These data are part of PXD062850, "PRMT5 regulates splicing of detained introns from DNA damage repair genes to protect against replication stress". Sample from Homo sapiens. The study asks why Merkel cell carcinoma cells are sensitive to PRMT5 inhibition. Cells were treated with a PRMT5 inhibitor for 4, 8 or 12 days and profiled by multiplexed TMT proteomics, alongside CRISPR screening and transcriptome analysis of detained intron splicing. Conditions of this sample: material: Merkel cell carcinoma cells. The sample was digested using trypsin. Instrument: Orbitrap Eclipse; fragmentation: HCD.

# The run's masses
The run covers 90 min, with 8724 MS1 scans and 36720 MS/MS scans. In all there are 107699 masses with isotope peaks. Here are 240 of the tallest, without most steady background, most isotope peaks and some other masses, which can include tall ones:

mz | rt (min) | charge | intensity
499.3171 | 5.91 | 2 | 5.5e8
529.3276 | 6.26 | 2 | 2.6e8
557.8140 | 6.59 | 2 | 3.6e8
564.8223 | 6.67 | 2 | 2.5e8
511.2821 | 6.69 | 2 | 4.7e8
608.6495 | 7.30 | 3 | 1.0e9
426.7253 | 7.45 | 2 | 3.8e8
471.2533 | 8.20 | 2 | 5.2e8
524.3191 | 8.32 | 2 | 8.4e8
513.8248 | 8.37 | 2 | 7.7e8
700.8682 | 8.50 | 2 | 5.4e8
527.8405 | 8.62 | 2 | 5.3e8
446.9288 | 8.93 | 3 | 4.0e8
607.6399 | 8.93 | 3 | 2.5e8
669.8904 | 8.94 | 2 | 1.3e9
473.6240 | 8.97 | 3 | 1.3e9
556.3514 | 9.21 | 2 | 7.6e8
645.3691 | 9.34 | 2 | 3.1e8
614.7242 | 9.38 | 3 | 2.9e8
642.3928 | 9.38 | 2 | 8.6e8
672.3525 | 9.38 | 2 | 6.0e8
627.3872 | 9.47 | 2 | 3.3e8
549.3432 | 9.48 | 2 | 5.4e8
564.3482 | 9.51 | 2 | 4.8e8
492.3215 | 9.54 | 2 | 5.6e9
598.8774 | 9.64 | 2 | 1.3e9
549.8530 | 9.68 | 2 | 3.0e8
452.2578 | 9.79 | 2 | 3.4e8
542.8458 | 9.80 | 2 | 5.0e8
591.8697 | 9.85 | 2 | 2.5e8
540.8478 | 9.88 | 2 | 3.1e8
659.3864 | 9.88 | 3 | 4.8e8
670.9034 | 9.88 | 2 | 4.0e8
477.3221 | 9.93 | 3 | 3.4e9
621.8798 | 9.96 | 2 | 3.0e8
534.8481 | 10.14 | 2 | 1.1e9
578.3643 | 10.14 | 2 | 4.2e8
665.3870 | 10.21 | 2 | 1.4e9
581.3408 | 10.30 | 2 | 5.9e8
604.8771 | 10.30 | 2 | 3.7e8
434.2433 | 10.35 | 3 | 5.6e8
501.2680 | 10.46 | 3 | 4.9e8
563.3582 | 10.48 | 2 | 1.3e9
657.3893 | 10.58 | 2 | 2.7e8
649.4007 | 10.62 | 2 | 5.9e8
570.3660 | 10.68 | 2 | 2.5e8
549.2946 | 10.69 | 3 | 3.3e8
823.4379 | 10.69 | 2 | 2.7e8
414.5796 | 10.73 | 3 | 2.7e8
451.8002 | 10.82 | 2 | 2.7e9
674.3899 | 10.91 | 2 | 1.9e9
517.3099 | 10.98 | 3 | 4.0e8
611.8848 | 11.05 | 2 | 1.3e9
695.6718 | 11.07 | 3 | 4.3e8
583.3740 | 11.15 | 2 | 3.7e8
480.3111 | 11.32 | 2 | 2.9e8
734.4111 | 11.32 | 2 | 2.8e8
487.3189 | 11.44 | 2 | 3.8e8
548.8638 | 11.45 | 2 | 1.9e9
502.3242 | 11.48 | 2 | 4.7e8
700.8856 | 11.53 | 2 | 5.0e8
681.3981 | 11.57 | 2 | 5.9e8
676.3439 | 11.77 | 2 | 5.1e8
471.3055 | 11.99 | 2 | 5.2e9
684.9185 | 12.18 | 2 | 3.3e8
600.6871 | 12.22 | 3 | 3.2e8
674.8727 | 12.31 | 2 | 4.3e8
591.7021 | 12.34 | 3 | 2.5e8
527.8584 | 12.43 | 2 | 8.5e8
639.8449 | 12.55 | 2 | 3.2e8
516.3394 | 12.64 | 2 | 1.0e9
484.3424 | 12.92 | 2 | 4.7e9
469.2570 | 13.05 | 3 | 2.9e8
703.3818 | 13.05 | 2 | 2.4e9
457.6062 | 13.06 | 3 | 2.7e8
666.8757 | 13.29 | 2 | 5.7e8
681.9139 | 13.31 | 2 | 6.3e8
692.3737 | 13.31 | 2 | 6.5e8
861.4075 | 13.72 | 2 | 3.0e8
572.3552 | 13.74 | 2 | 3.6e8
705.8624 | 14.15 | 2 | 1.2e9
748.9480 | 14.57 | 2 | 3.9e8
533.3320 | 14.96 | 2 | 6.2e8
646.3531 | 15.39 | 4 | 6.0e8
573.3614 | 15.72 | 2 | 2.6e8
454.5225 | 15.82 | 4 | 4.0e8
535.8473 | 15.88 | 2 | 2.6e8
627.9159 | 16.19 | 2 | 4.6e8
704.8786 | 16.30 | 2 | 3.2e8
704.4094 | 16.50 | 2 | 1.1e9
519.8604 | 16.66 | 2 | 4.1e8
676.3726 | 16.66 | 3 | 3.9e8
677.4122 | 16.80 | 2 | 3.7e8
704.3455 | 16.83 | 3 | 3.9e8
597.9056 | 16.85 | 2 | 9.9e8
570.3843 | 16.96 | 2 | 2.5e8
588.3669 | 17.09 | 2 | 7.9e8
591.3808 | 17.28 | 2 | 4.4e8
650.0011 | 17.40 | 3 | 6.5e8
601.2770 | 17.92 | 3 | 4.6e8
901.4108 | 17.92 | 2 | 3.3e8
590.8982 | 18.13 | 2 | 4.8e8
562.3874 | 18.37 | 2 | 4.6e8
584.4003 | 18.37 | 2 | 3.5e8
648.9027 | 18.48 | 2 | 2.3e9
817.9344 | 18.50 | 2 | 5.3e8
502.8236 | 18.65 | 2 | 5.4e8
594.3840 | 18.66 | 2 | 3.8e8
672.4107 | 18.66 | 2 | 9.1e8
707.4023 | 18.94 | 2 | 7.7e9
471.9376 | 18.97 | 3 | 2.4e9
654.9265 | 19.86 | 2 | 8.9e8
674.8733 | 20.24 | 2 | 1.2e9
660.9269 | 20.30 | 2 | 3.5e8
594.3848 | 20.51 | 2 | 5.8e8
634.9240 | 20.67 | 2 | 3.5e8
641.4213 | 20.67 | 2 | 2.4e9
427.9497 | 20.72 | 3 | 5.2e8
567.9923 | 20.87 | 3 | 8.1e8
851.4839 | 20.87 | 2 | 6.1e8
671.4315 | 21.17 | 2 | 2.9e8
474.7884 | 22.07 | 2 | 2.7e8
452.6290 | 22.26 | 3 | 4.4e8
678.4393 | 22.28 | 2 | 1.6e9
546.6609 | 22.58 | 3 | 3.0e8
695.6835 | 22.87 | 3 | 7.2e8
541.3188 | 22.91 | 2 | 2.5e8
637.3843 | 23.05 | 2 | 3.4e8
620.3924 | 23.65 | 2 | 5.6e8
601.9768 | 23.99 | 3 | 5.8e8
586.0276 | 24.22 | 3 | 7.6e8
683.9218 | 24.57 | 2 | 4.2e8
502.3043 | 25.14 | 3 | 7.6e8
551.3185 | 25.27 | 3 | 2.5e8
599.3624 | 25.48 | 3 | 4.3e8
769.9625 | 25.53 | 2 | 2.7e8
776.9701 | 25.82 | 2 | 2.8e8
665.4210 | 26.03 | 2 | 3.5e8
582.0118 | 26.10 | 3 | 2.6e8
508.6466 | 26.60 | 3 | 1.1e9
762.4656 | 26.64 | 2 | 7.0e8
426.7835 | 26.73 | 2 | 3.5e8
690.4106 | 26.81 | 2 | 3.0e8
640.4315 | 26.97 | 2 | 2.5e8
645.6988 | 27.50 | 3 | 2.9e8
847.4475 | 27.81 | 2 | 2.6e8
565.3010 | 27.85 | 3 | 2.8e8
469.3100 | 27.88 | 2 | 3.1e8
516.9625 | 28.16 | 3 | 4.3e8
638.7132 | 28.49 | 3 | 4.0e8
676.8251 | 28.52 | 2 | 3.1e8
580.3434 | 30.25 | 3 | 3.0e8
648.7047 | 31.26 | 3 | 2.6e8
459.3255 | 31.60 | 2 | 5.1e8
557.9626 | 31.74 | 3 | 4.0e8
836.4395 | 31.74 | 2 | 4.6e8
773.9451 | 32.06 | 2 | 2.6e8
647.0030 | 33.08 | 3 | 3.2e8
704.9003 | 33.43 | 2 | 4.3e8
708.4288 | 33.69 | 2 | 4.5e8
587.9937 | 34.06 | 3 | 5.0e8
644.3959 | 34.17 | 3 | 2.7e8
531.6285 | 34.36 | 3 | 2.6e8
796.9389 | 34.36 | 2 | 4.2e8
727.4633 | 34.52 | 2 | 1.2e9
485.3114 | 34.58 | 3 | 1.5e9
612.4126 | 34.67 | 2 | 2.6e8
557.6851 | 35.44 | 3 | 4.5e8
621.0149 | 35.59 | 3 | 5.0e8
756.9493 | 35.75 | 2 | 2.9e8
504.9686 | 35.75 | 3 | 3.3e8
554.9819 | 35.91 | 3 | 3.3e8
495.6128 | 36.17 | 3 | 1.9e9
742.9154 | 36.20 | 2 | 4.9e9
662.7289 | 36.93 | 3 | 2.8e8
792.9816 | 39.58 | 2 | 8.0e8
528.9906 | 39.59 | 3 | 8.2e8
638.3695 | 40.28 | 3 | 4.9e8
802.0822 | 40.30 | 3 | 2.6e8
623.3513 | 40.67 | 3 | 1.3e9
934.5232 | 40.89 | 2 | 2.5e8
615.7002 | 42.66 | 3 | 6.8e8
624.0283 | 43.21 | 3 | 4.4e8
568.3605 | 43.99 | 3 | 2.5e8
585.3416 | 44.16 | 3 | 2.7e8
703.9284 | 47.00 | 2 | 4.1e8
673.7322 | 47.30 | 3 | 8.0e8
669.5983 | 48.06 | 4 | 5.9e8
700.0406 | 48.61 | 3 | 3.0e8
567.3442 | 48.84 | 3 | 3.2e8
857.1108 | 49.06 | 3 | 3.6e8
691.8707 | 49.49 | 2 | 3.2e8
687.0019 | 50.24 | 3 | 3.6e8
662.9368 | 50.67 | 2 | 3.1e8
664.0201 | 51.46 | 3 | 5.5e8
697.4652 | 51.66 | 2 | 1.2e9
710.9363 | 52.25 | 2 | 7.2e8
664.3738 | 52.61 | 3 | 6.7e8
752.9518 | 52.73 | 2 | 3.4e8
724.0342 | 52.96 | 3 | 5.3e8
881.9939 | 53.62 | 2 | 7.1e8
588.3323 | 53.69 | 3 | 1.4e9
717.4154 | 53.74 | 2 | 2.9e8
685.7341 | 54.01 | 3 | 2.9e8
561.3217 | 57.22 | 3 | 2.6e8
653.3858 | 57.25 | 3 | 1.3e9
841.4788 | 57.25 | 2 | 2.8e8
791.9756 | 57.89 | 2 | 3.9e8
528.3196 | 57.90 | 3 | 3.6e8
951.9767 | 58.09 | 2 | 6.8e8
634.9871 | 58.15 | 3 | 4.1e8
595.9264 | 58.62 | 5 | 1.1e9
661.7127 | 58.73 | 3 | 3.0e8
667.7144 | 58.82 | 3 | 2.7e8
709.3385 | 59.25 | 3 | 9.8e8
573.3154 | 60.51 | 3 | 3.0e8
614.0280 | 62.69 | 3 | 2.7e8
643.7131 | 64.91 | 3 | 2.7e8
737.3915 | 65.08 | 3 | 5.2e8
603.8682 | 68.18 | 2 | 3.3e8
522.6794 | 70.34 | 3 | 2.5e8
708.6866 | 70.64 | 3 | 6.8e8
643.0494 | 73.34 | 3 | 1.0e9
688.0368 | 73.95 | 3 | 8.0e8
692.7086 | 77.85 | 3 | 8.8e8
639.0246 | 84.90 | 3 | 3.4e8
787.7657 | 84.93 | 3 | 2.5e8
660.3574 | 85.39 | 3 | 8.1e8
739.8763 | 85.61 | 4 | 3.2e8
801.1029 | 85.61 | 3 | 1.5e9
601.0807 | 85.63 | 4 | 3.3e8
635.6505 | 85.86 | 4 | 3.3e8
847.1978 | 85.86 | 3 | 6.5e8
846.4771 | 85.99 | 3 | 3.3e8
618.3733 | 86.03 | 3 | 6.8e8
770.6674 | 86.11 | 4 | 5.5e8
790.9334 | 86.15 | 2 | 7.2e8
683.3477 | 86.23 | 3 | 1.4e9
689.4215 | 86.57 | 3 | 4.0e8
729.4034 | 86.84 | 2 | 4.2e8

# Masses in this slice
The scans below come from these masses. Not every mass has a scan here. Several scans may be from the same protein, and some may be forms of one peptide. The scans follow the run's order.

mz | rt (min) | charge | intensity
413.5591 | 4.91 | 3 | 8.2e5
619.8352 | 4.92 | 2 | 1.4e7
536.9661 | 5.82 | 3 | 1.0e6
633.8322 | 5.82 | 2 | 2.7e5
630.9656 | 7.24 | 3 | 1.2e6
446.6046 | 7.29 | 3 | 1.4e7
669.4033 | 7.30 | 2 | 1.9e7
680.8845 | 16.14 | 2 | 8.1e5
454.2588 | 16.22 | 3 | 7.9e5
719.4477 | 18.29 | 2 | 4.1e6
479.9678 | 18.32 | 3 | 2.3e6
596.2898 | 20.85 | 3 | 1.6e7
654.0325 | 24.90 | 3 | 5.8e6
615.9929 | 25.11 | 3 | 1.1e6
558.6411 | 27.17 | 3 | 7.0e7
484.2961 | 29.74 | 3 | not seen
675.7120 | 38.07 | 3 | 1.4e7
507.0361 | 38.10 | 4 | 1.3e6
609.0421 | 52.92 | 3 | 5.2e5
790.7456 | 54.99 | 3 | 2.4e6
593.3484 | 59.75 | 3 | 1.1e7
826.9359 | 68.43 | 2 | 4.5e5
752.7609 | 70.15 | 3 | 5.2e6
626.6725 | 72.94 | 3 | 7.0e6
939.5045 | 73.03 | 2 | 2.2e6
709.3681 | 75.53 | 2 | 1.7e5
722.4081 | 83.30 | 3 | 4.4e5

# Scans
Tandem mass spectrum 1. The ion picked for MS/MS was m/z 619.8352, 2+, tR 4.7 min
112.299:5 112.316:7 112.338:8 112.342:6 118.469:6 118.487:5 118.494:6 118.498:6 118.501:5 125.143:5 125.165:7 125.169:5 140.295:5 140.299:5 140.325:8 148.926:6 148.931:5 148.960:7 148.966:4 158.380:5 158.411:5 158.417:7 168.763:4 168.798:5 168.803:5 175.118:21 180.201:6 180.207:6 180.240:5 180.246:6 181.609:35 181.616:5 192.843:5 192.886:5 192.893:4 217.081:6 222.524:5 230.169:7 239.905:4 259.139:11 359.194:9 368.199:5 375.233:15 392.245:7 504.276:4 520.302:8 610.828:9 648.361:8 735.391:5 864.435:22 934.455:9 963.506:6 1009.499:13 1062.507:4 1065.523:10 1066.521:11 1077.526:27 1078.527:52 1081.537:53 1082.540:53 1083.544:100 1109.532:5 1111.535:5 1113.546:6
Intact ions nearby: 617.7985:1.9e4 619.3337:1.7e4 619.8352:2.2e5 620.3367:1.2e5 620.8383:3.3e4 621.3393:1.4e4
What each peak is: 175.118 y1 +R, 375.233 y3 +VT, 504.276 y4 +E, 392.245 b1 +[TMTpro]-S, 520.302 b2 +Q, 648.361 b3 +Q, 735.391 b4 +S, 864.435 b5 +E, 963.506 b6 +V, 259.139 y2-NH3, 610.828 precursor-H2O++
Possible identities:
1) [TMTpro]-SQQSEVTR, 99%
Protein: SH3 domain-binding glutamic acid-rich-like protein 3 (SH3BGRL3, Q9H299)

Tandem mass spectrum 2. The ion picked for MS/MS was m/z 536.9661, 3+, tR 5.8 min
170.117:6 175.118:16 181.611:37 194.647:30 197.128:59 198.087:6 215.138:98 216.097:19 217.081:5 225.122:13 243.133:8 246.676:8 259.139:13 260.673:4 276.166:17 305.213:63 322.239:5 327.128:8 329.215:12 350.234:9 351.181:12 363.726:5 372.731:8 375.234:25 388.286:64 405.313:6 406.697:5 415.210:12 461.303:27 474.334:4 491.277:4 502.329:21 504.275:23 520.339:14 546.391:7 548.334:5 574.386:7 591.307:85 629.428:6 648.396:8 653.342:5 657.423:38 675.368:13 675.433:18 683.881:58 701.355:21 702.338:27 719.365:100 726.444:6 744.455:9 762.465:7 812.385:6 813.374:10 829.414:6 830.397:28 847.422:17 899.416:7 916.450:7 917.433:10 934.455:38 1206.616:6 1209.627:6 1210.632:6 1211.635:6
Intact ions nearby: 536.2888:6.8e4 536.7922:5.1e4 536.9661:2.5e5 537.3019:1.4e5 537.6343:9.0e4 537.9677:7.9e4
Compared with scan 1, this peptide measures about 370.22 Da heavier. The peaks in common include that scan's y1, y3 and y4. Moved by the same mass: that scan's b1 to 762.465 (b4 here).
What each peak is: 175.118 y1 +R, 276.166 y2 +T, 375.234 y3 +V, 504.275 y4 +E, 591.307 y5 +S, 719.365 y6 +Q, 847.422 y7 +Q, 934.455 y8 +S, 683.881 y9++ +K[TMTpro], 243.133 b2 +EI, 675.433 b3 +K[TMTpro], 762.465 b4 +S, 259.139 y2-NH3, 701.355 y6-H2O, 702.338 y6-NH3, 351.181 y6-H2O++, 829.414 y7-H2O, 830.397 y7-NH3, 415.210 y7-H2O++, 916.450 y8-H2O, 917.433 y8-NH3, 675.368 y9-NH3++, 225.122 b2-H2O, 657.423 b3-H2O, 329.215 b3-H2O++, 744.455 b4-H2O, 372.731 b4-H2O++, 215.138 a2, 198.087 internal SQ-H2O, 216.097 internal SQ, 217.081 internal SE, 502.329 internal K[TMTpro]S-H2O, 520.339 internal K[TMTpro]S, 546.391 internal IK[TMTpro], 648.396 internal K[TMTpro]SQ, 305.213 cleaved tag
Possible identities:
1) EIK[TMTpro]SQQSEVTR, 99%
Protein: SH3 domain-binding glutamic acid-rich-like protein 3 (SH3BGRL3, Q9H299)

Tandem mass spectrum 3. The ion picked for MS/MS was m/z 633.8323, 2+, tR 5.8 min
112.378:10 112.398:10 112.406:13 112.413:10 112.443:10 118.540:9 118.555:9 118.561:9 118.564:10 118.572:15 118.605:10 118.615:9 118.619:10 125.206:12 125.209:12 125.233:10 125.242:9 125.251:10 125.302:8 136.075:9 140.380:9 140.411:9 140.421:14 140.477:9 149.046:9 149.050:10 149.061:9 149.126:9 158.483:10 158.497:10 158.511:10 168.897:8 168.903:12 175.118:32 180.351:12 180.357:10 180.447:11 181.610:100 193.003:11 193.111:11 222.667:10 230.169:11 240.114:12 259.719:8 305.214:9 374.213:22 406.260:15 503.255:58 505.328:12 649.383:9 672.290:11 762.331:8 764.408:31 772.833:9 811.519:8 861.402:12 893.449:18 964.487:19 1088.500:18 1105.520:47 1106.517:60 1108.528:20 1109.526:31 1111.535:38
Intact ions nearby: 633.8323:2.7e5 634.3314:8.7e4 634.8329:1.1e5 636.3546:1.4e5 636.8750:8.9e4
What each peak is: 175.118 y1 +R, 374.213 y3 +AQ, 503.255 y4 +E, 762.331 y7 +GSD, 861.402 y8 +V, 406.260 b1 +[TMTpro]-T, 505.328 b2 +V, 649.383 b4 +GS, 764.408 b5 +D, 893.449 b6 +E, 964.487 b7 +A, 305.214 cleaved tag
Possible identities:
1) [TMTpro]-TVGSDEAQR, 99%
Protein: Succinate dehydrogenase assembly factor 3, mitochondrial (SDHAF3, Q9NRP4)

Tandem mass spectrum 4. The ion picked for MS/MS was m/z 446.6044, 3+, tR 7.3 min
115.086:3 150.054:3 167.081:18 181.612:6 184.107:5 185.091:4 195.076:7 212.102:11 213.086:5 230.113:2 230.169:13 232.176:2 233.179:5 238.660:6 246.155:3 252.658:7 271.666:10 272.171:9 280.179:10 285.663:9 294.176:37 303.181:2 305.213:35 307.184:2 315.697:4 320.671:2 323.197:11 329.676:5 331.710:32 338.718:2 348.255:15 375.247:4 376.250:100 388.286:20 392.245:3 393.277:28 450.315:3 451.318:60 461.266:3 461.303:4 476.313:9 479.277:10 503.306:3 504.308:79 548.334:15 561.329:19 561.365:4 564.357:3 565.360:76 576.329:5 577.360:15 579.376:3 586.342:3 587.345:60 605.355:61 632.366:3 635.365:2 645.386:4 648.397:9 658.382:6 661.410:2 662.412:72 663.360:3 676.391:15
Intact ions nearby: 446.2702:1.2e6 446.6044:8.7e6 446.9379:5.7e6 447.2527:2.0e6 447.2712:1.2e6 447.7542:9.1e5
What each peak is: 451.318 y1 +K[TMTpro], 565.360 y2 +N, 662.412 y3 +P, 331.710 y3++, 376.250 b1 +[TMTpro]-A, 504.308 b2 +Q, 605.355 b3 +T, 676.391 b4 +A, 548.334 y2-NH3, 645.386 y3-NH3, 323.197 y3-NH3++, 587.345 b3-H2O, 658.382 b4-H2O, 348.255 a1, 476.313 a2, 577.360 a3, 648.397 a4, 184.107 internal PN-CO, 212.102 internal PN, 230.113 internal QT, 305.213 cleaved tag
Possible identities:
1) [TMTpro]-AQTAPNK[TMTpro], 99%
Protein: Alanine--tRNA ligase, cytoplasmic (AARS1, P49588)

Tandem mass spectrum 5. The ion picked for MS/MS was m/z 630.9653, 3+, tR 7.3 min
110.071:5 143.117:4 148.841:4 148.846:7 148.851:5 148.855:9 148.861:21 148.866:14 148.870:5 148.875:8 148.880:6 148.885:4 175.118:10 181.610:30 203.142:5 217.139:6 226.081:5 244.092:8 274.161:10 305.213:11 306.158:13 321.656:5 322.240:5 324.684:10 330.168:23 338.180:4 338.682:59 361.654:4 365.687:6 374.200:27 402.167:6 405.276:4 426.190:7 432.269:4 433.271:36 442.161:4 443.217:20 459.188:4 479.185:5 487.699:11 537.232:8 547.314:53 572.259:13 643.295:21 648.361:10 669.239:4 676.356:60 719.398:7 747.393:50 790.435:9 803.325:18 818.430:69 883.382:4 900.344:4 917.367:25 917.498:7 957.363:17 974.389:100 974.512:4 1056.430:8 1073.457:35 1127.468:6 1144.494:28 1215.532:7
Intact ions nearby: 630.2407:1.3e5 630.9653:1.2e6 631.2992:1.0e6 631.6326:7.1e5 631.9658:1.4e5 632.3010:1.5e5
What each peak is: 175.118 y1 +R, 306.158 y2 +M, 443.217 y3 +H, 572.259 y4 +E, 643.295 y5 +A, 803.325 y6 +C[Carbamidomethyl], 402.167 y6++, 917.367 y7 +N, 459.188 y7++, 974.389 y8 +G, 487.699 y8++, 1073.457 y9 +V, 537.232 y9++, 1144.494 y10 +A, 1215.532 y11 +A, 433.271 b1 +[TMTpro]-Q, 547.314 b2 +N, 676.356 b3 +E, 747.393 b4 +A, 818.430 b5 +A, 917.498 b6 +V, 974.512 b7 +G, 426.190 y3-NH3, 900.344 y7-NH3, 957.363 y8-NH3, 479.185 y8-NH3++, 1056.430 y9-NH3, 1127.468 y10-NH3, 405.276 a1, 648.361 a3, 719.398 a4, 790.435 a5, 226.081 internal NE-H2O, 244.092 internal NE, 110.071 imm(H), 305.213 cleaved tag
Possible identities:
1) [TMTpro]-QNEAAVGNC[Carbamidomethyl]AEHMR, 99%
Protein: Coiled-coil-helix-coiled-coil-helix domain-containing protein 5 (CHCHD5, Q9BSY4)

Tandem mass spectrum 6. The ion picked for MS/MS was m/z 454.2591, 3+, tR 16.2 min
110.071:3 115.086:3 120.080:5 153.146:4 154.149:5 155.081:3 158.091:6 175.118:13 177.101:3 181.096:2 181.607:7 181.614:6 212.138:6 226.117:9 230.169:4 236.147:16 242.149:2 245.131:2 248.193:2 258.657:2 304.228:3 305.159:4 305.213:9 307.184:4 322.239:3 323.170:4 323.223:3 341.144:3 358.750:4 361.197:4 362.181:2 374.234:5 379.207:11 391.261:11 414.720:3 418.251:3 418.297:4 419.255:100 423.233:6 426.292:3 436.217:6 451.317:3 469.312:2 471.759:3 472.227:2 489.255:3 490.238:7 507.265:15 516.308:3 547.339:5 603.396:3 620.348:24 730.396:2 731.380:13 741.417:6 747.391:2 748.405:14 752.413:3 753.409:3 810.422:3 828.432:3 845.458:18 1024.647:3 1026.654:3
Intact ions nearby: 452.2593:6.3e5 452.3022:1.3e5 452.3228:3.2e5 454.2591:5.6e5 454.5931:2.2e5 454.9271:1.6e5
What each peak is: 175.118 y1 +R, 379.207 y3 +GF, 507.265 y4 +Q, 620.348 y5 +L, 748.405 y6 +Q, 845.458 y7 +P, 423.233 y7++, 471.759 y8++ +P, 419.255 b1 +[TMTpro]-N, 516.308 b2 +P, 741.417 b4 +PQ, 158.091 y1-NH3, 305.159 y2-NH3, 361.197 y3-H2O, 362.181 y3-NH3, 489.255 y4-H2O, 490.238 y4-NH3, 731.380 y6-NH3, 828.432 y7-NH3, 414.720 y7-NH3++, 391.261 a1, 226.117 internal PQ, 242.149 internal QL, 323.170 internal PPQ, 120.080 imm(F), 305.213 cleaved tag
Possible identities:
1) [TMTpro]-NPPQLQGFR, 99%
Protein: Signal transducer and activator of transcription 2 (STAT2, P52630)

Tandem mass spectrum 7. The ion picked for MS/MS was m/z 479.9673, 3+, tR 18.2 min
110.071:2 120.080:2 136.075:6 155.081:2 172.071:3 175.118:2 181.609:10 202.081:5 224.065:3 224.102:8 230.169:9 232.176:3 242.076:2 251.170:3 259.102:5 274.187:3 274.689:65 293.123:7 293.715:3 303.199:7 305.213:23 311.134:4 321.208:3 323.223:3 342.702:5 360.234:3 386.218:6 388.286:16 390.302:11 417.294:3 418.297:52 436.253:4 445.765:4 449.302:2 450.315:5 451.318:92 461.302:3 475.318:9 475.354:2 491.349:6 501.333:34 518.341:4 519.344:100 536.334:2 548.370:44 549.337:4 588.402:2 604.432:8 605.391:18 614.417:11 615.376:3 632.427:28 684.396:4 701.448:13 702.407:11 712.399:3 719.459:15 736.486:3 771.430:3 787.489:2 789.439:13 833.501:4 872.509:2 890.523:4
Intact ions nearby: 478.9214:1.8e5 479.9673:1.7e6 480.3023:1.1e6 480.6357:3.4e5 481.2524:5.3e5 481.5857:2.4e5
What each peak is: 451.318 y1 +K[TMTpro], 548.370 y2 +P, 274.689 y2++, 605.391 y3 +G, 303.199 y3++, 418.297 b1 +[TMTpro]-L, 519.344 b2 +T, 632.427 b3 +I, 719.459 b4 +S, 833.501 b5 +N, 890.523 b6 +G, 702.407 y4-NH3, 789.439 y5-NH3, 501.333 b2-H2O, 614.417 b3-H2O, 701.448 b4-H2O, 872.509 b6-H2O, 390.302 a1, 491.349 a2, 604.432 a3, 155.081 internal GP, 172.071 internal NG, 202.081 internal SN, 259.102 internal SNG, 305.213 cleaved tag
Possible identities:
1) [TMTpro]-LTISNGPK[TMTpro], 99%
Protein: Ubiquitin carboxyl-terminal hydrolase 10 (USP10, Q14694)

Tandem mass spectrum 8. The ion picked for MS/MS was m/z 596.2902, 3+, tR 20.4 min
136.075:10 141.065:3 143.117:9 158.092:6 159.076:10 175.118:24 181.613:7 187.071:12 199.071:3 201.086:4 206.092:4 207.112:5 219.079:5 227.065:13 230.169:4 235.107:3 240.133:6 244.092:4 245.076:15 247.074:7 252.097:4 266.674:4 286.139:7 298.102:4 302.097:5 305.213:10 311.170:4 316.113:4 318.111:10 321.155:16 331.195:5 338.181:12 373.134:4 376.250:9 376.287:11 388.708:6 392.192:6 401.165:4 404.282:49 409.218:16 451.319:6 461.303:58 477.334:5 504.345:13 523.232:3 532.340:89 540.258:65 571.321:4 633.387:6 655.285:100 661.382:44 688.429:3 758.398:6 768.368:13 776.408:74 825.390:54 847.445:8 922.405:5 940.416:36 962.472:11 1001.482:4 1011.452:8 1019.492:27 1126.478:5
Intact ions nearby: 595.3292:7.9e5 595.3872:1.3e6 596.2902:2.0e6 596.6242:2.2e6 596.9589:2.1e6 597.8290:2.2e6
What each peak is: 175.118 y1 +R, 338.181 y2 +Y, 409.218 y3 +A, 540.258 y4 +M, 655.285 y5 +D, 768.368 y6 +I, 825.390 y7 +G, 940.416 y8 +D, 1011.452 y9 +A, 1126.478 y10 +D, 404.282 b1 +[TMTpro]-V, 461.303 b2 +G, 532.340 b3 +A, 661.382 b4 +E, 776.408 b5 +D, 847.445 b6 +A, 962.472 b7 +D, 1019.492 b8 +G, 158.092 y1-NH3, 321.155 y2-NH3, 392.192 y3-NH3, 523.232 y4-NH3, 922.405 y8-H2O, 758.398 b5-H2O, 1001.482 b8-H2O, 376.287 a1, 504.345 a3, 633.387 a4, 159.076 internal DA-CO, 187.071 internal DA, 201.086 internal AE, 207.112 internal AY-CO, 219.079 internal DM-CO, 227.065 internal ED-H2O, 235.107 internal AY, 244.092 internal ADG, 245.076 internal ED, 247.074 internal DM, 286.139 internal DGI, 298.102 internal AED-H2O, 302.097 internal DAD, 316.113 internal AED, 318.111 internal DMA, 373.134 internal GAED, 401.165 internal DGID, 136.075 imm(Y), 305.213 cleaved tag
Possible identities:
1) [TMTpro]-VGAEDADGIDMAYR, 99%
Protein: Alanine--tRNA ligase, cytoplasmic (AARS1, P49588)

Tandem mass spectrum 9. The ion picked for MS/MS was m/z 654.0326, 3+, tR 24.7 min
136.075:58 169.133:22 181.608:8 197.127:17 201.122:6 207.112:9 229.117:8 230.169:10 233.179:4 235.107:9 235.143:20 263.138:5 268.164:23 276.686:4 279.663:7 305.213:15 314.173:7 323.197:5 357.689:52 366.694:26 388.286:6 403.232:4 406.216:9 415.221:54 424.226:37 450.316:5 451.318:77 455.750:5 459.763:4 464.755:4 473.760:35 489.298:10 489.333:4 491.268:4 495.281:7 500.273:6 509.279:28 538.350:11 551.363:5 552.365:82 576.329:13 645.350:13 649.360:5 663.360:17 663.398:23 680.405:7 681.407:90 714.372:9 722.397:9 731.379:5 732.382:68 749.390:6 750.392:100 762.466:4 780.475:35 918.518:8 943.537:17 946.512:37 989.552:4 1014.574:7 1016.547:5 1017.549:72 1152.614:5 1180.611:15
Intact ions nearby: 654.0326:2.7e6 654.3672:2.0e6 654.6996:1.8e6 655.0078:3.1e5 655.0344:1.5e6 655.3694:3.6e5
What each peak is: 451.318 y1 +K[TMTpro], 552.365 y2 +T, 276.686 y2++, 681.407 y3 +E, 780.475 y4 +V, 943.537 y5 +Y, 1014.574 y6 +A, 649.360 y9++ +SPV, 491.268 y11+++ +SS, 489.298 b2 +[TMTpro]-PS, 576.329 b3 +S, 663.360 b4 +S, 750.392 b5 +S, 946.512 b7 +PV, 1017.549 b8 +A, 1180.611 b9 +Y, 663.398 y3-H2O, 762.466 y4-H2O, 645.350 b4-H2O, 732.382 b5-H2O, 722.397 a5, 918.518 a7, 989.552 a8, 1152.614 a9, 169.133 internal PV-CO, 197.127 internal PV, 201.122 internal VE-CO, 207.112 internal AY-CO, 229.117 internal VE, 235.107 internal AY, 235.143 internal YV-CO, 263.138 internal YV, 268.164 internal PVA, 136.075 imm(Y), 305.213 cleaved tag
Possible identities:
1) [TMTpro]-PSSSSPVAYVETK[TMTpro], 99%
Protein: Ubiquitin carboxyl-terminal hydrolase 10 (USP10, Q14694)

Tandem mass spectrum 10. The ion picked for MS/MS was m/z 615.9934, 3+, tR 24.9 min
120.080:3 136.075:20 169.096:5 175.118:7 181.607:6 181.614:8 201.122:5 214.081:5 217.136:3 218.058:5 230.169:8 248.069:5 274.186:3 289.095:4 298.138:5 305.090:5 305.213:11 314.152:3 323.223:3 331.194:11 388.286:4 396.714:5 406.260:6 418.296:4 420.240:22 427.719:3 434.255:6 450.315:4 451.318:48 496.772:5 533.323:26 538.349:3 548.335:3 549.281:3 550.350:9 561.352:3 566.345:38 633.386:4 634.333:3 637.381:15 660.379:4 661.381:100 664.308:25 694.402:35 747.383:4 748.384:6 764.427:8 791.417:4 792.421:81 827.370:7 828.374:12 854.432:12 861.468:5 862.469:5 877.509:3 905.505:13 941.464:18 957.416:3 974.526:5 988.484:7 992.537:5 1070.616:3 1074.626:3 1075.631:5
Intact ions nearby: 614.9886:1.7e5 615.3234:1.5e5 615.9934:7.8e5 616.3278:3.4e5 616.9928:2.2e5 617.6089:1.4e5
What each peak is: 451.318 y1 +K[TMTpro], 566.345 y2 +D, 637.381 y3 +A, 694.402 y4 +G, 854.432 y5 +C[Carbamidomethyl], 427.719 y5++, 941.464 y6 +S, 420.240 b1 +[TMTpro]-D, 533.323 b2 +I, 661.381 b3 +Q, 792.421 b4 +M, 905.505 b5 +I, 992.537 b6 +S, 548.335 y2-H2O, 974.526 b6-H2O, 633.386 a3, 764.427 a4, 877.509 a5, 201.122 internal IS, 218.058 internal C[Carbamidomethyl]G, 248.069 internal SC[Carbamidomethyl], 289.095 internal C[Carbamidomethyl]GA, 305.090 internal SC[Carbamidomethyl]G, 305.213 cleaved tag
Possible identities:
1) [TMTpro]-DIQMISC[Carbamidomethyl]GADK[TMTpro], 99%
Protein: WD repeat-containing protein 62 (WDR62, O43379)

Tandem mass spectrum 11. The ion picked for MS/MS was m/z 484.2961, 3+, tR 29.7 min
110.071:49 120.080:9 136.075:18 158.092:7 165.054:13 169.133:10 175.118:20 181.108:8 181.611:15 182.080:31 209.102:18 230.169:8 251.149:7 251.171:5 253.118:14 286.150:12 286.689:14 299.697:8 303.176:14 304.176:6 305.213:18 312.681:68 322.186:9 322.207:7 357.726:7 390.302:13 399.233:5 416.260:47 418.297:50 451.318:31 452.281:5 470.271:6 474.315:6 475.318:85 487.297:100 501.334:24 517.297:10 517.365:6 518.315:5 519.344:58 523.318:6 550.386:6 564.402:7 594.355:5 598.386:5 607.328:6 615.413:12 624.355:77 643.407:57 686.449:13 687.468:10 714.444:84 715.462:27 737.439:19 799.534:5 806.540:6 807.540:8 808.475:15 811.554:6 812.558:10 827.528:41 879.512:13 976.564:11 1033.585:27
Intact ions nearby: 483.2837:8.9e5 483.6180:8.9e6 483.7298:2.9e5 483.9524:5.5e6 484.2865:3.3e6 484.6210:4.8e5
What each peak is: 175.118 y1 +R, 303.176 y3 +GA, 416.260 y4 +L, 487.297 y5 +A, 624.355 y6 +H, 312.681 y6++, 737.439 y7 +L, 808.475 y8 +A, 879.512 y9 +A, 976.564 y10 +P, 1033.585 y11 +G, 517.297 y11++, 418.297 b1 +[TMTpro]-L, 475.318 b2 +G, 643.407 b4 +PA, 714.444 b5 +A, 827.528 b6 +L, 518.315 b8++ +HA, 158.092 y1-NH3, 286.150 y3-NH3, 399.233 y4-NH3, 470.271 y5-NH3, 607.328 y6-NH3, 390.302 a1, 615.413 a4, 686.449 a5, 799.534 a6, 181.108 internal HA-CO, 209.102 internal HA, 251.149 internal LH, 322.186 internal ALH, 110.071 imm(H), 305.213 cleaved tag
Possible identities:
1) [TMTpro]-LGPAALHALGAR, 99%
Protein: ATPase family gene 2 protein homolog B (AFG2B, Q9BVQ7)

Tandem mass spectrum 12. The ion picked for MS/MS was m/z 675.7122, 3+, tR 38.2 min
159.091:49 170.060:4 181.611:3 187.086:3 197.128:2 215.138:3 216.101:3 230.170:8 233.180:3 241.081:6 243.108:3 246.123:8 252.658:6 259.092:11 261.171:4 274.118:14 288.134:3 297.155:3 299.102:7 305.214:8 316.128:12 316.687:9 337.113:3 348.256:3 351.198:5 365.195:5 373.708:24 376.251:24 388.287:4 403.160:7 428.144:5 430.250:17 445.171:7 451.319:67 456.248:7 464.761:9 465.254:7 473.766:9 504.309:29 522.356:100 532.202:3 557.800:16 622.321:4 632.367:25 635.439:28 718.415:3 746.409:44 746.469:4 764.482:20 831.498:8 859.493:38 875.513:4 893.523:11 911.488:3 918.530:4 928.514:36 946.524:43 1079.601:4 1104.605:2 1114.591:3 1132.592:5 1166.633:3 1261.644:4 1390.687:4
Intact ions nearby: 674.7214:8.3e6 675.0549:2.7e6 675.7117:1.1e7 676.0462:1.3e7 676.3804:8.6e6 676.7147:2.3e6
What each peak is: 451.319 y1 +K[TMTpro], 522.356 y2 +A, 635.439 y3 +I, 764.482 y4 +E, 893.523 y5 +E, 1079.601 y6 +W, 1166.633 y7 +S, 376.251 b1 +[TMTpro]-A, 504.309 b2 +Q, 632.367 b3 +Q, 746.409 b4 +N, 859.493 b5 +L, 946.524 b6 +S, 1261.644 b8 +WE, 1390.687 b9 +E, 746.469 y4-H2O, 875.513 y5-H2O, 928.514 b6-H2O, 1114.591 b7-H2O, 348.256 a1, 718.415 a4, 831.498 a5, 918.530 a6, 241.081 internal EE-H2O, 243.108 internal QN, 246.123 internal SW-CO, 259.092 internal EE, 274.118 internal SW, 288.134 internal WE-CO, 316.128 internal WE, 403.160 internal SWE, 445.171 internal WEE, 532.202 internal SWEE, 159.091 imm(W), 305.214 cleaved tag
Possible identities:
1) [TMTpro]-AQQNLSWEEIAK[TMTpro], 99%
Protein: 2-methoxy-6-polyprenyl-1,4-benzoquinol methylase, mitochondrial (COQ5, Q5HYK3)

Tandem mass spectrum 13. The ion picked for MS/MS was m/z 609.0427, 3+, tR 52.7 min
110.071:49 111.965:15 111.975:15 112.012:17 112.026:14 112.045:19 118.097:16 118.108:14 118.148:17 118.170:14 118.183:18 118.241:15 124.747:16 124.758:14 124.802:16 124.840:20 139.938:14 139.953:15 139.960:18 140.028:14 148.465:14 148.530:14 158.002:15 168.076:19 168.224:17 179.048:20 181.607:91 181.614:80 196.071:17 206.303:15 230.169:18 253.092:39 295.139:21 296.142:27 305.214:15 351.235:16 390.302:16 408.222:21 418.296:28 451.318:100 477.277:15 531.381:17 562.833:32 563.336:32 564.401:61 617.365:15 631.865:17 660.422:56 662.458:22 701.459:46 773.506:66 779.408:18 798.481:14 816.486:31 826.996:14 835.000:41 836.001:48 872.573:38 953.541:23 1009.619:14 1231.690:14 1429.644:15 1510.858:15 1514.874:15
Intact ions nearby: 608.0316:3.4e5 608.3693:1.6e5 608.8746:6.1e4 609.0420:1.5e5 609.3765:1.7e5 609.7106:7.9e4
What each peak is: 451.318 y1 +K[TMTpro], 564.401 y2 +L, 701.459 y3 +H, 351.235 y3++, 816.486 y4 +D, 953.541 y5 +H, 477.277 y5++, 418.296 b1 +[TMTpro]-I, 531.381 b2 +L, 660.422 b3 +E, 773.506 b4 +L, 872.573 b5 +V, 562.833 b7++ +HD, 798.481 y4-H2O, 390.302 a1, 110.071 imm(H), 305.214 cleaved tag, 563.336 b7++ iso1
Possible identities:
1) [TMTpro]-ILELVHDHLK[TMTpro], 99%
Protein: Signal transducer and activator of transcription 2 (STAT2, P52630)

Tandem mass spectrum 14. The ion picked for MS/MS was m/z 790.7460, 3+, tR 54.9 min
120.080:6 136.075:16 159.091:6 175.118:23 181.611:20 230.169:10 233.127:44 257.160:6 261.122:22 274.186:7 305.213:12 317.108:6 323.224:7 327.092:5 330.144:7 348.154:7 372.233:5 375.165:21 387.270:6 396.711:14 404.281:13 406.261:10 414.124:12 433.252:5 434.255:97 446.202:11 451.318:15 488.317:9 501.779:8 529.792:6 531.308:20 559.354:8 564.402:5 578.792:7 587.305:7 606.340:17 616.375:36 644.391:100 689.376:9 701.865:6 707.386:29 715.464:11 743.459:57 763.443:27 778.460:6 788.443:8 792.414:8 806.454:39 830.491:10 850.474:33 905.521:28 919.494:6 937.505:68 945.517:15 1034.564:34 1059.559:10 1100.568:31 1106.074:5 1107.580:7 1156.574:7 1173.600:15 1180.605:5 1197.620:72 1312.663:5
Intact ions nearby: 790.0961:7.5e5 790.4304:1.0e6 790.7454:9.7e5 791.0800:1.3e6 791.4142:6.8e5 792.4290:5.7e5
What each peak is: 175.118 y1 +R, 274.186 y2 +V, 387.270 y3 +L, 488.317 y4 +T, 559.354 y5 +A, 616.375 y6 +G, 763.443 y7 +F, 850.474 y8 +S, 937.505 y9 +S, 1100.568 y10 +Y, 1197.620 y11 +P, 434.255 b1 +[TMTpro]-E, 531.308 b2 +P, 644.391 b3 +L, 743.459 b4 +V, 830.491 b5 +S, 945.517 b6 +D, 1059.559 b7 +N, 1173.600 b8 +N, 257.160 y2-NH3, 919.494 y9-H2O, 1180.605 y11-NH3, 1156.574 b8-NH3, 406.261 a1, 715.464 a4, 233.127 internal PY-CO, 261.122 internal PY, 317.108 internal SDN, 330.144 internal PYS-H2O, 348.154 internal PYS, 375.165 internal NPY, 120.080 imm(F), 136.075 imm(Y), 305.213 cleaved tag
Possible identities:
1) [TMTpro]-EPLVSDNNPYSSFGATLVR, 99%
Protein: Melanoregulin (MREG, Q8N565)

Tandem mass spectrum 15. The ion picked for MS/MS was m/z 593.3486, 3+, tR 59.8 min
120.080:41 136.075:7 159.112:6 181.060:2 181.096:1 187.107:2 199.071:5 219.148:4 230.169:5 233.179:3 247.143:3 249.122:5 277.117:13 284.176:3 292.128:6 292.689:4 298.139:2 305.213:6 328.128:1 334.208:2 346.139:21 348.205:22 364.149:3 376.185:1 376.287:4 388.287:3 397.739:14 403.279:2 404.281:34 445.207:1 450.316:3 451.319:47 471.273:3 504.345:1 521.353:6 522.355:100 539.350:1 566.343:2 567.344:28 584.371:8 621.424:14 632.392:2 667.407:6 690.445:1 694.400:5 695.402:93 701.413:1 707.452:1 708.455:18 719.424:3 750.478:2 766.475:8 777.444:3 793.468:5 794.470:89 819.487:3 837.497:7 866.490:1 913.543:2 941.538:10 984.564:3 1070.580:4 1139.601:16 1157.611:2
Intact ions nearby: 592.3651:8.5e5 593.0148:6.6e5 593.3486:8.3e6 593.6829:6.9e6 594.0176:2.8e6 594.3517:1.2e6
What each peak is: 451.319 y1 +K[TMTpro], 522.355 y2 +A, 621.424 y3 +V, 708.455 y4 +S, 837.497 y5 +E, 984.564 y6 +F, 404.281 b1 +[TMTpro]-V, 567.344 b2 +Y, 695.402 b3 +Q, 794.470 b4 +V, 941.538 b5 +F, 1070.580 b6 +E, 1157.611 b7 +S, 504.345 y2-H2O, 690.445 y4-H2O, 819.487 y5-H2O, 777.444 b4-NH3, 1139.601 b7-H2O, 376.287 a1, 539.350 a2, 667.407 a3, 766.475 a4, 913.543 a5, 159.112 internal SV-CO, 187.107 internal SV, 219.148 internal VF-CO, 247.143 internal VF, 249.122 internal FE-CO, 277.117 internal FE, 292.128 internal YQ, 346.139 internal FES-H2O, 364.149 internal FES, 376.185 internal VFE, 120.080 imm(F), 136.075 imm(Y), 305.213 cleaved tag
Possible identities:
1) [TMTpro]-VYQVFESVAK[TMTpro], 99%
Protein: 2-methoxy-6-polyprenyl-1,4-benzoquinol methylase, mitochondrial (COQ5, Q5HYK3)

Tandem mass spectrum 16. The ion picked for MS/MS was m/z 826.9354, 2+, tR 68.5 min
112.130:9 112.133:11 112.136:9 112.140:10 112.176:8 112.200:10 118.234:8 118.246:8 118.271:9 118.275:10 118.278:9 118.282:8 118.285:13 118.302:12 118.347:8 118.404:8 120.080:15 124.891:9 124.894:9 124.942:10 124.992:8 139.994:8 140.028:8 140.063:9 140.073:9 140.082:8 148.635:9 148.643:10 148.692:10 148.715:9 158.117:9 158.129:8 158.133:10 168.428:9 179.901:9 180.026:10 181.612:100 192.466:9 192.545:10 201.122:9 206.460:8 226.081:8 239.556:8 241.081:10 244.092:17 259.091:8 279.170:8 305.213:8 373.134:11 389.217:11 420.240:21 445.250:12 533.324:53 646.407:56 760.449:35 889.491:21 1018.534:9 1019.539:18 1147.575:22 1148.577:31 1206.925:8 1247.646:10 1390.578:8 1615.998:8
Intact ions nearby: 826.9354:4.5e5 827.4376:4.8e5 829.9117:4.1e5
What each peak is: 279.170 y2 +FL, 420.240 b1 +[TMTpro]-D, 533.324 b2 +I, 646.407 b3 +I, 760.449 b4 +N, 889.491 b5 +E, 1018.534 b6 +E, 1147.575 b7 +E, 389.217 y3-H2O, 373.134 internal NEE, 120.080 imm(F), 305.213 cleaved tag, 1148.577 b7 iso1
Possible identities:
1) [TMTpro]-DIINEEEVQFL, 99%
Protein: Alanine--tRNA ligase, cytoplasmic (AARS1, P49588)

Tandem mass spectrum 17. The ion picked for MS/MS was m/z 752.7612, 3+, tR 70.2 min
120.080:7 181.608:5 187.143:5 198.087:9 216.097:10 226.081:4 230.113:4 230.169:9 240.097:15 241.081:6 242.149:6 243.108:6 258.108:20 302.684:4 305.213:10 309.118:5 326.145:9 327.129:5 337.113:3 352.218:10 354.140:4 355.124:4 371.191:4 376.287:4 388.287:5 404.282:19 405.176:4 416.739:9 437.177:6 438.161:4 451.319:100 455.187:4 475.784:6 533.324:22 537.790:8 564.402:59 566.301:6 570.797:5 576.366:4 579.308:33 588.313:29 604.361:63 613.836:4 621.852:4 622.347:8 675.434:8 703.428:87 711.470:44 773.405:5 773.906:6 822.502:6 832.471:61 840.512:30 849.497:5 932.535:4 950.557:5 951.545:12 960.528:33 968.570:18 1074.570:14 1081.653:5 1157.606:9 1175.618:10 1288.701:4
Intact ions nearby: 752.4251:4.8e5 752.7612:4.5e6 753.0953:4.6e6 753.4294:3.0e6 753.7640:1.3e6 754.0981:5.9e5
What each peak is: 451.319 y1 +K[TMTpro], 564.402 y2 +L, 711.470 y3 +F, 840.512 y4 +E, 968.570 y5 +Q, 1081.653 y6 +L, 404.282 b1 +[TMTpro]-V, 533.324 b2 +E, 604.361 b3 +A, 703.428 b4 +V, 832.471 b5 +E, 960.528 b6 +Q, 1074.570 b7 +N, 1175.618 b8 +T, 1288.701 b9 +L, 822.502 y4-H2O, 950.557 y5-H2O, 951.545 y5-NH3, 475.784 y5-H2O++, 1157.606 b8-H2O, 376.287 a1, 576.366 a3, 675.434 a4, 932.535 a6, 198.087 internal NT-H2O, 216.097 internal NT, 230.113 internal EQ-CO, 240.097 internal EQ-H2O, 242.149 internal LQ, 243.108 internal QN, 258.108 internal EQ, 371.191 internal LQE, 405.176 internal QEF, 120.080 imm(F), 305.213 cleaved tag
Possible identities:
1) [TMTpro]-VEAVEQNTLQEFLK[TMTpro], 99%
Protein: SH3 domain-binding glutamic acid-rich-like protein 3 (SH3BGRL3, Q9H299)

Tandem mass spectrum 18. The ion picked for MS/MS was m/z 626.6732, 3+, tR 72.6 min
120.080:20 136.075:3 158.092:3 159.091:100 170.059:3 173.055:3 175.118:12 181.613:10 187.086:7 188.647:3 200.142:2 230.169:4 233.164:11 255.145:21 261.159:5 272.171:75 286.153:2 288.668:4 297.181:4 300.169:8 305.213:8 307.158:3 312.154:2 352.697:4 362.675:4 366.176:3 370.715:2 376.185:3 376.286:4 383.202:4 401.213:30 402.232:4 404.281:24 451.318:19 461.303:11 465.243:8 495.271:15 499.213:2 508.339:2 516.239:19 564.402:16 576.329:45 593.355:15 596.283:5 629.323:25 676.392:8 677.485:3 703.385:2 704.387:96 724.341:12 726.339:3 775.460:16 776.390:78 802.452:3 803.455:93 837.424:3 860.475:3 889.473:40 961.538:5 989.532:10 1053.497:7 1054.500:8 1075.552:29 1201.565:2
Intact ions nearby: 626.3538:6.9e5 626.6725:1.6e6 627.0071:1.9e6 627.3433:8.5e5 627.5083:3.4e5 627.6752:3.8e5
What each peak is: 175.118 y1 +R, 272.171 y2 +P, 401.213 y3 +E, 516.239 y4 +D, 629.323 y5 +I, 776.390 y6 +F, 889.473 y7 +L, 1075.552 y8 +W, 404.281 b1 +[TMTpro]-V, 461.303 b2 +G, 576.329 b3 +D, 704.387 b4 +Q, 803.455 b5 +V, 989.532 b6 +W, 158.092 y1-NH3, 255.145 y2-NH3, 383.202 y3-H2O, 499.213 y4-NH3, 376.286 a1, 676.392 a4, 775.460 a5, 961.538 a6, 173.055 internal GD, 233.164 internal LF-CO, 261.159 internal LF, 286.153 internal VW, 300.169 internal WL, 376.185 internal FID, 120.080 imm(F), 159.091 imm(W), 305.213 cleaved tag
Possible identities:
1) [TMTpro]-VGDQVWLFIDEPR, 99%
Protein: Alanine--tRNA ligase, cytoplasmic (AARS1, P49588)
Looks chimeric with: [TMTpro]-C[Carbamidomethyl]MQLTDFILK[TMTpro]/3 at m/z 626.35, with 451.318 y1, 564.402 y2, 596.283 b2, 677.485 y3, 724.341 b3, 837.424 b4, 1053.497 b6

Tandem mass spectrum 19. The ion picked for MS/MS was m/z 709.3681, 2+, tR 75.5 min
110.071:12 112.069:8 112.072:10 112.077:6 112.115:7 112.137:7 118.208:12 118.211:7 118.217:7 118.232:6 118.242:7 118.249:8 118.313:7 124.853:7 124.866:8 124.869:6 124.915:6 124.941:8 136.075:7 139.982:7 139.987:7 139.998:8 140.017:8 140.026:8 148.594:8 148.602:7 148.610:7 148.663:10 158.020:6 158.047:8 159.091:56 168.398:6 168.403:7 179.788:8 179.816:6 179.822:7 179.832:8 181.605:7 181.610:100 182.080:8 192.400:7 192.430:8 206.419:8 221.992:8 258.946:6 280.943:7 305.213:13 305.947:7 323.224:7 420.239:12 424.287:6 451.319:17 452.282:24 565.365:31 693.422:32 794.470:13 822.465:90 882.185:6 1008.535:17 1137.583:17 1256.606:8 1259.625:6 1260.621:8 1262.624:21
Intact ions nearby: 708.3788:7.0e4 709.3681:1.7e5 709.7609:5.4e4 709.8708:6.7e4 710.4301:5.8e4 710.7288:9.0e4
What each peak is: 182.080 y1 +Y, 452.282 b1 +[TMTpro]-F, 565.365 b2 +L, 693.422 b3 +Q, 822.465 b4 +E, 1008.535 b5 +W, 1137.583 b6 +E, 424.287 a1, 794.470 a4, 136.075 imm(Y), 159.091 imm(W), 305.213 cleaved tag
Possible identities:
1) [TMTpro]-FLQEWEVY, 99%
Protein: Succinate dehydrogenase assembly factor 3, mitochondrial (SDHAF3, Q9NRP4)

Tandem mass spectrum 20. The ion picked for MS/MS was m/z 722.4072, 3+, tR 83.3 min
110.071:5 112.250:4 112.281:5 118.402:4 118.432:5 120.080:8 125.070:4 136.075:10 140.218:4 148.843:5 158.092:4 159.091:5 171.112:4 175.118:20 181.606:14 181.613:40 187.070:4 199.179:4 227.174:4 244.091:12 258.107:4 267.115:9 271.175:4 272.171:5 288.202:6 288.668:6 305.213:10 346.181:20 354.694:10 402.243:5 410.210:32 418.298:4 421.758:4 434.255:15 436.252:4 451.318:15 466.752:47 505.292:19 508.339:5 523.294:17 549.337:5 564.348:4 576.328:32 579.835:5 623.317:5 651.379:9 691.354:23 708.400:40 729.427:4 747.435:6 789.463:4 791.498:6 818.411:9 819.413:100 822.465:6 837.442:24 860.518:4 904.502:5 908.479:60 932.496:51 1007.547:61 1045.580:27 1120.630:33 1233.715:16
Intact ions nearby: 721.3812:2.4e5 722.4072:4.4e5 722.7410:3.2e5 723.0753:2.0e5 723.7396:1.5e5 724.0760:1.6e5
What each peak is: 175.118 y1 +R, 288.202 y2 +I, 564.348 y4 +YL, 651.379 y5 +S, 708.400 y6 +G, 837.442 y7 +E, 908.479 y8 +A, 1007.547 y9 +V, 1120.630 y10 +I, 1233.715 y11 +L, 434.255 b1 +[TMTpro]-E, 505.292 b2 +A, 576.328 b3 +A, 691.354 b4 +D, 819.413 b5 +Q, 932.496 b6 +L, 1045.580 b7 +L, 158.092 y1-NH3, 271.175 y2-NH3, 904.502 a6, 171.112 internal VA, 187.070 internal AD, 199.179 internal LL-CO, 227.174 internal LL, 244.091 internal DQ, 258.107 internal AAD, 136.075 imm(Y), 305.213 cleaved tag
Possible identities:
1) [TMTpro]-EAADQLLIVAEGSYLIR, 99%
Protein: N-chimaerin (CHN1, P15882)

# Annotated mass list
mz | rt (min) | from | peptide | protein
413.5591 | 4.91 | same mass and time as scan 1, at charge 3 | [TMTpro]-SQQSEVTR | SH3BGRL3
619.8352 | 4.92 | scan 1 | [TMTpro]-SQQSEVTR | SH3BGRL3
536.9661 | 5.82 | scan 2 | EIK[TMTpro]SQQSEVTR | SH3BGRL3
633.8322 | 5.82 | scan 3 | [TMTpro]-TVGSDEAQR | SDHAF3
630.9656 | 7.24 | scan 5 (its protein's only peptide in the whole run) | [TMTpro]-QNEAAVGNC[Carbamidomethyl]AEHMR | CHCHD5 (rests on one peptide)
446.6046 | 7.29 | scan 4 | [TMTpro]-AQTAPNK[TMTpro] | AARS1
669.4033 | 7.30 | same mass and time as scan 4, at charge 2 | [TMTpro]-AQTAPNK[TMTpro] | AARS1
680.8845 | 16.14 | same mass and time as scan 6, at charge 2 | [TMTpro]-NPPQLQGFR | STAT2
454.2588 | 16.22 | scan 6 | [TMTpro]-NPPQLQGFR | STAT2
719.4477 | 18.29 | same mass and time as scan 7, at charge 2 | [TMTpro]-LTISNGPK[TMTpro] | USP10
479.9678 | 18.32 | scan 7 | [TMTpro]-LTISNGPK[TMTpro] | USP10
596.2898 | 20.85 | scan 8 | [TMTpro]-VGAEDADGIDMAYR | AARS1
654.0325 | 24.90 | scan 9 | [TMTpro]-PSSSSPVAYVETK[TMTpro] | USP10
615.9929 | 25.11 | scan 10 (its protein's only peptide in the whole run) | [TMTpro]-DIQMISC[Carbamidomethyl]GADK[TMTpro] | WDR62 (rests on one peptide)
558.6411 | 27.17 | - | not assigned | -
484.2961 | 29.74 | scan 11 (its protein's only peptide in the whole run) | [TMTpro]-LGPAALHALGAR | AFG2B (rests on one peptide)
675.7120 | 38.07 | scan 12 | [TMTpro]-AQQNLSWEEIAK[TMTpro] | COQ5
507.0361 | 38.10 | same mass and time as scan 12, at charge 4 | [TMTpro]-AQQNLSWEEIAK[TMTpro] | COQ5
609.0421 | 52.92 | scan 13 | [TMTpro]-ILELVHDHLK[TMTpro] | STAT2
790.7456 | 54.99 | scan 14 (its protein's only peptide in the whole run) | [TMTpro]-EPLVSDNNPYSSFGATLVR | MREG (rests on one peptide)
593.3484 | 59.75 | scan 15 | [TMTpro]-VYQVFESVAK[TMTpro] | COQ5
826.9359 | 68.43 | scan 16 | [TMTpro]-DIINEEEVQFL | AARS1
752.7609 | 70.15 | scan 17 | [TMTpro]-VEAVEQNTLQEFLK[TMTpro] | SH3BGRL3
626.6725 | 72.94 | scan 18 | [TMTpro]-VGDQVWLFIDEPR | AARS1
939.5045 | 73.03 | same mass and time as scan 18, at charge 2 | [TMTpro]-VGDQVWLFIDEPR | AARS1
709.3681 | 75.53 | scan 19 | [TMTpro]-FLQEWEVY | SDHAF3
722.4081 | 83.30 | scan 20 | [TMTpro]-EAADQLLIVAEGSYLIR | CHN1

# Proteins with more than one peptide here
- Scans 1, 2 and 17: 3 peptides of SH3 domain-binding glutamic acid-rich-like protein 3 (SH3BGRL3, Q9H299). These scans cover residues 16-26 and 78-91 of its 93 residues.
- Scans 3 and 19: 2 peptides of Succinate dehydrogenase assembly factor 3, mitochondrial (SDHAF3, Q9NRP4). These scans cover residues 44-60 of its 125 residues.
- Scans 4, 8, 16 and 18: 4 peptides of Alanine--tRNA ligase, cytoplasmic (AARS1, P49588). These scans cover residues 283-296, 373-383, 585-597 and 783-789 of its 968 residues.
- Scans 6 and 13: 2 peptides of Signal transducer and activator of transcription 2 (STAT2, P52630). These scans cover residues 366-374 and 560-569 of its 851 residues.
- Scans 7 and 9: 2 peptides of Ubiquitin carboxyl-terminal hydrolase 10 (USP10, Q14694). These scans cover residues 351-363 and 553-560 of its 798 residues.
- Scans 12 and 15: 2 peptides of 2-methoxy-6-polyprenyl-1,4-benzoquinol methylase, mitochondrial (COQ5, Q5HYK3). These scans cover residues 68-77 and 142-153 of its 327 residues.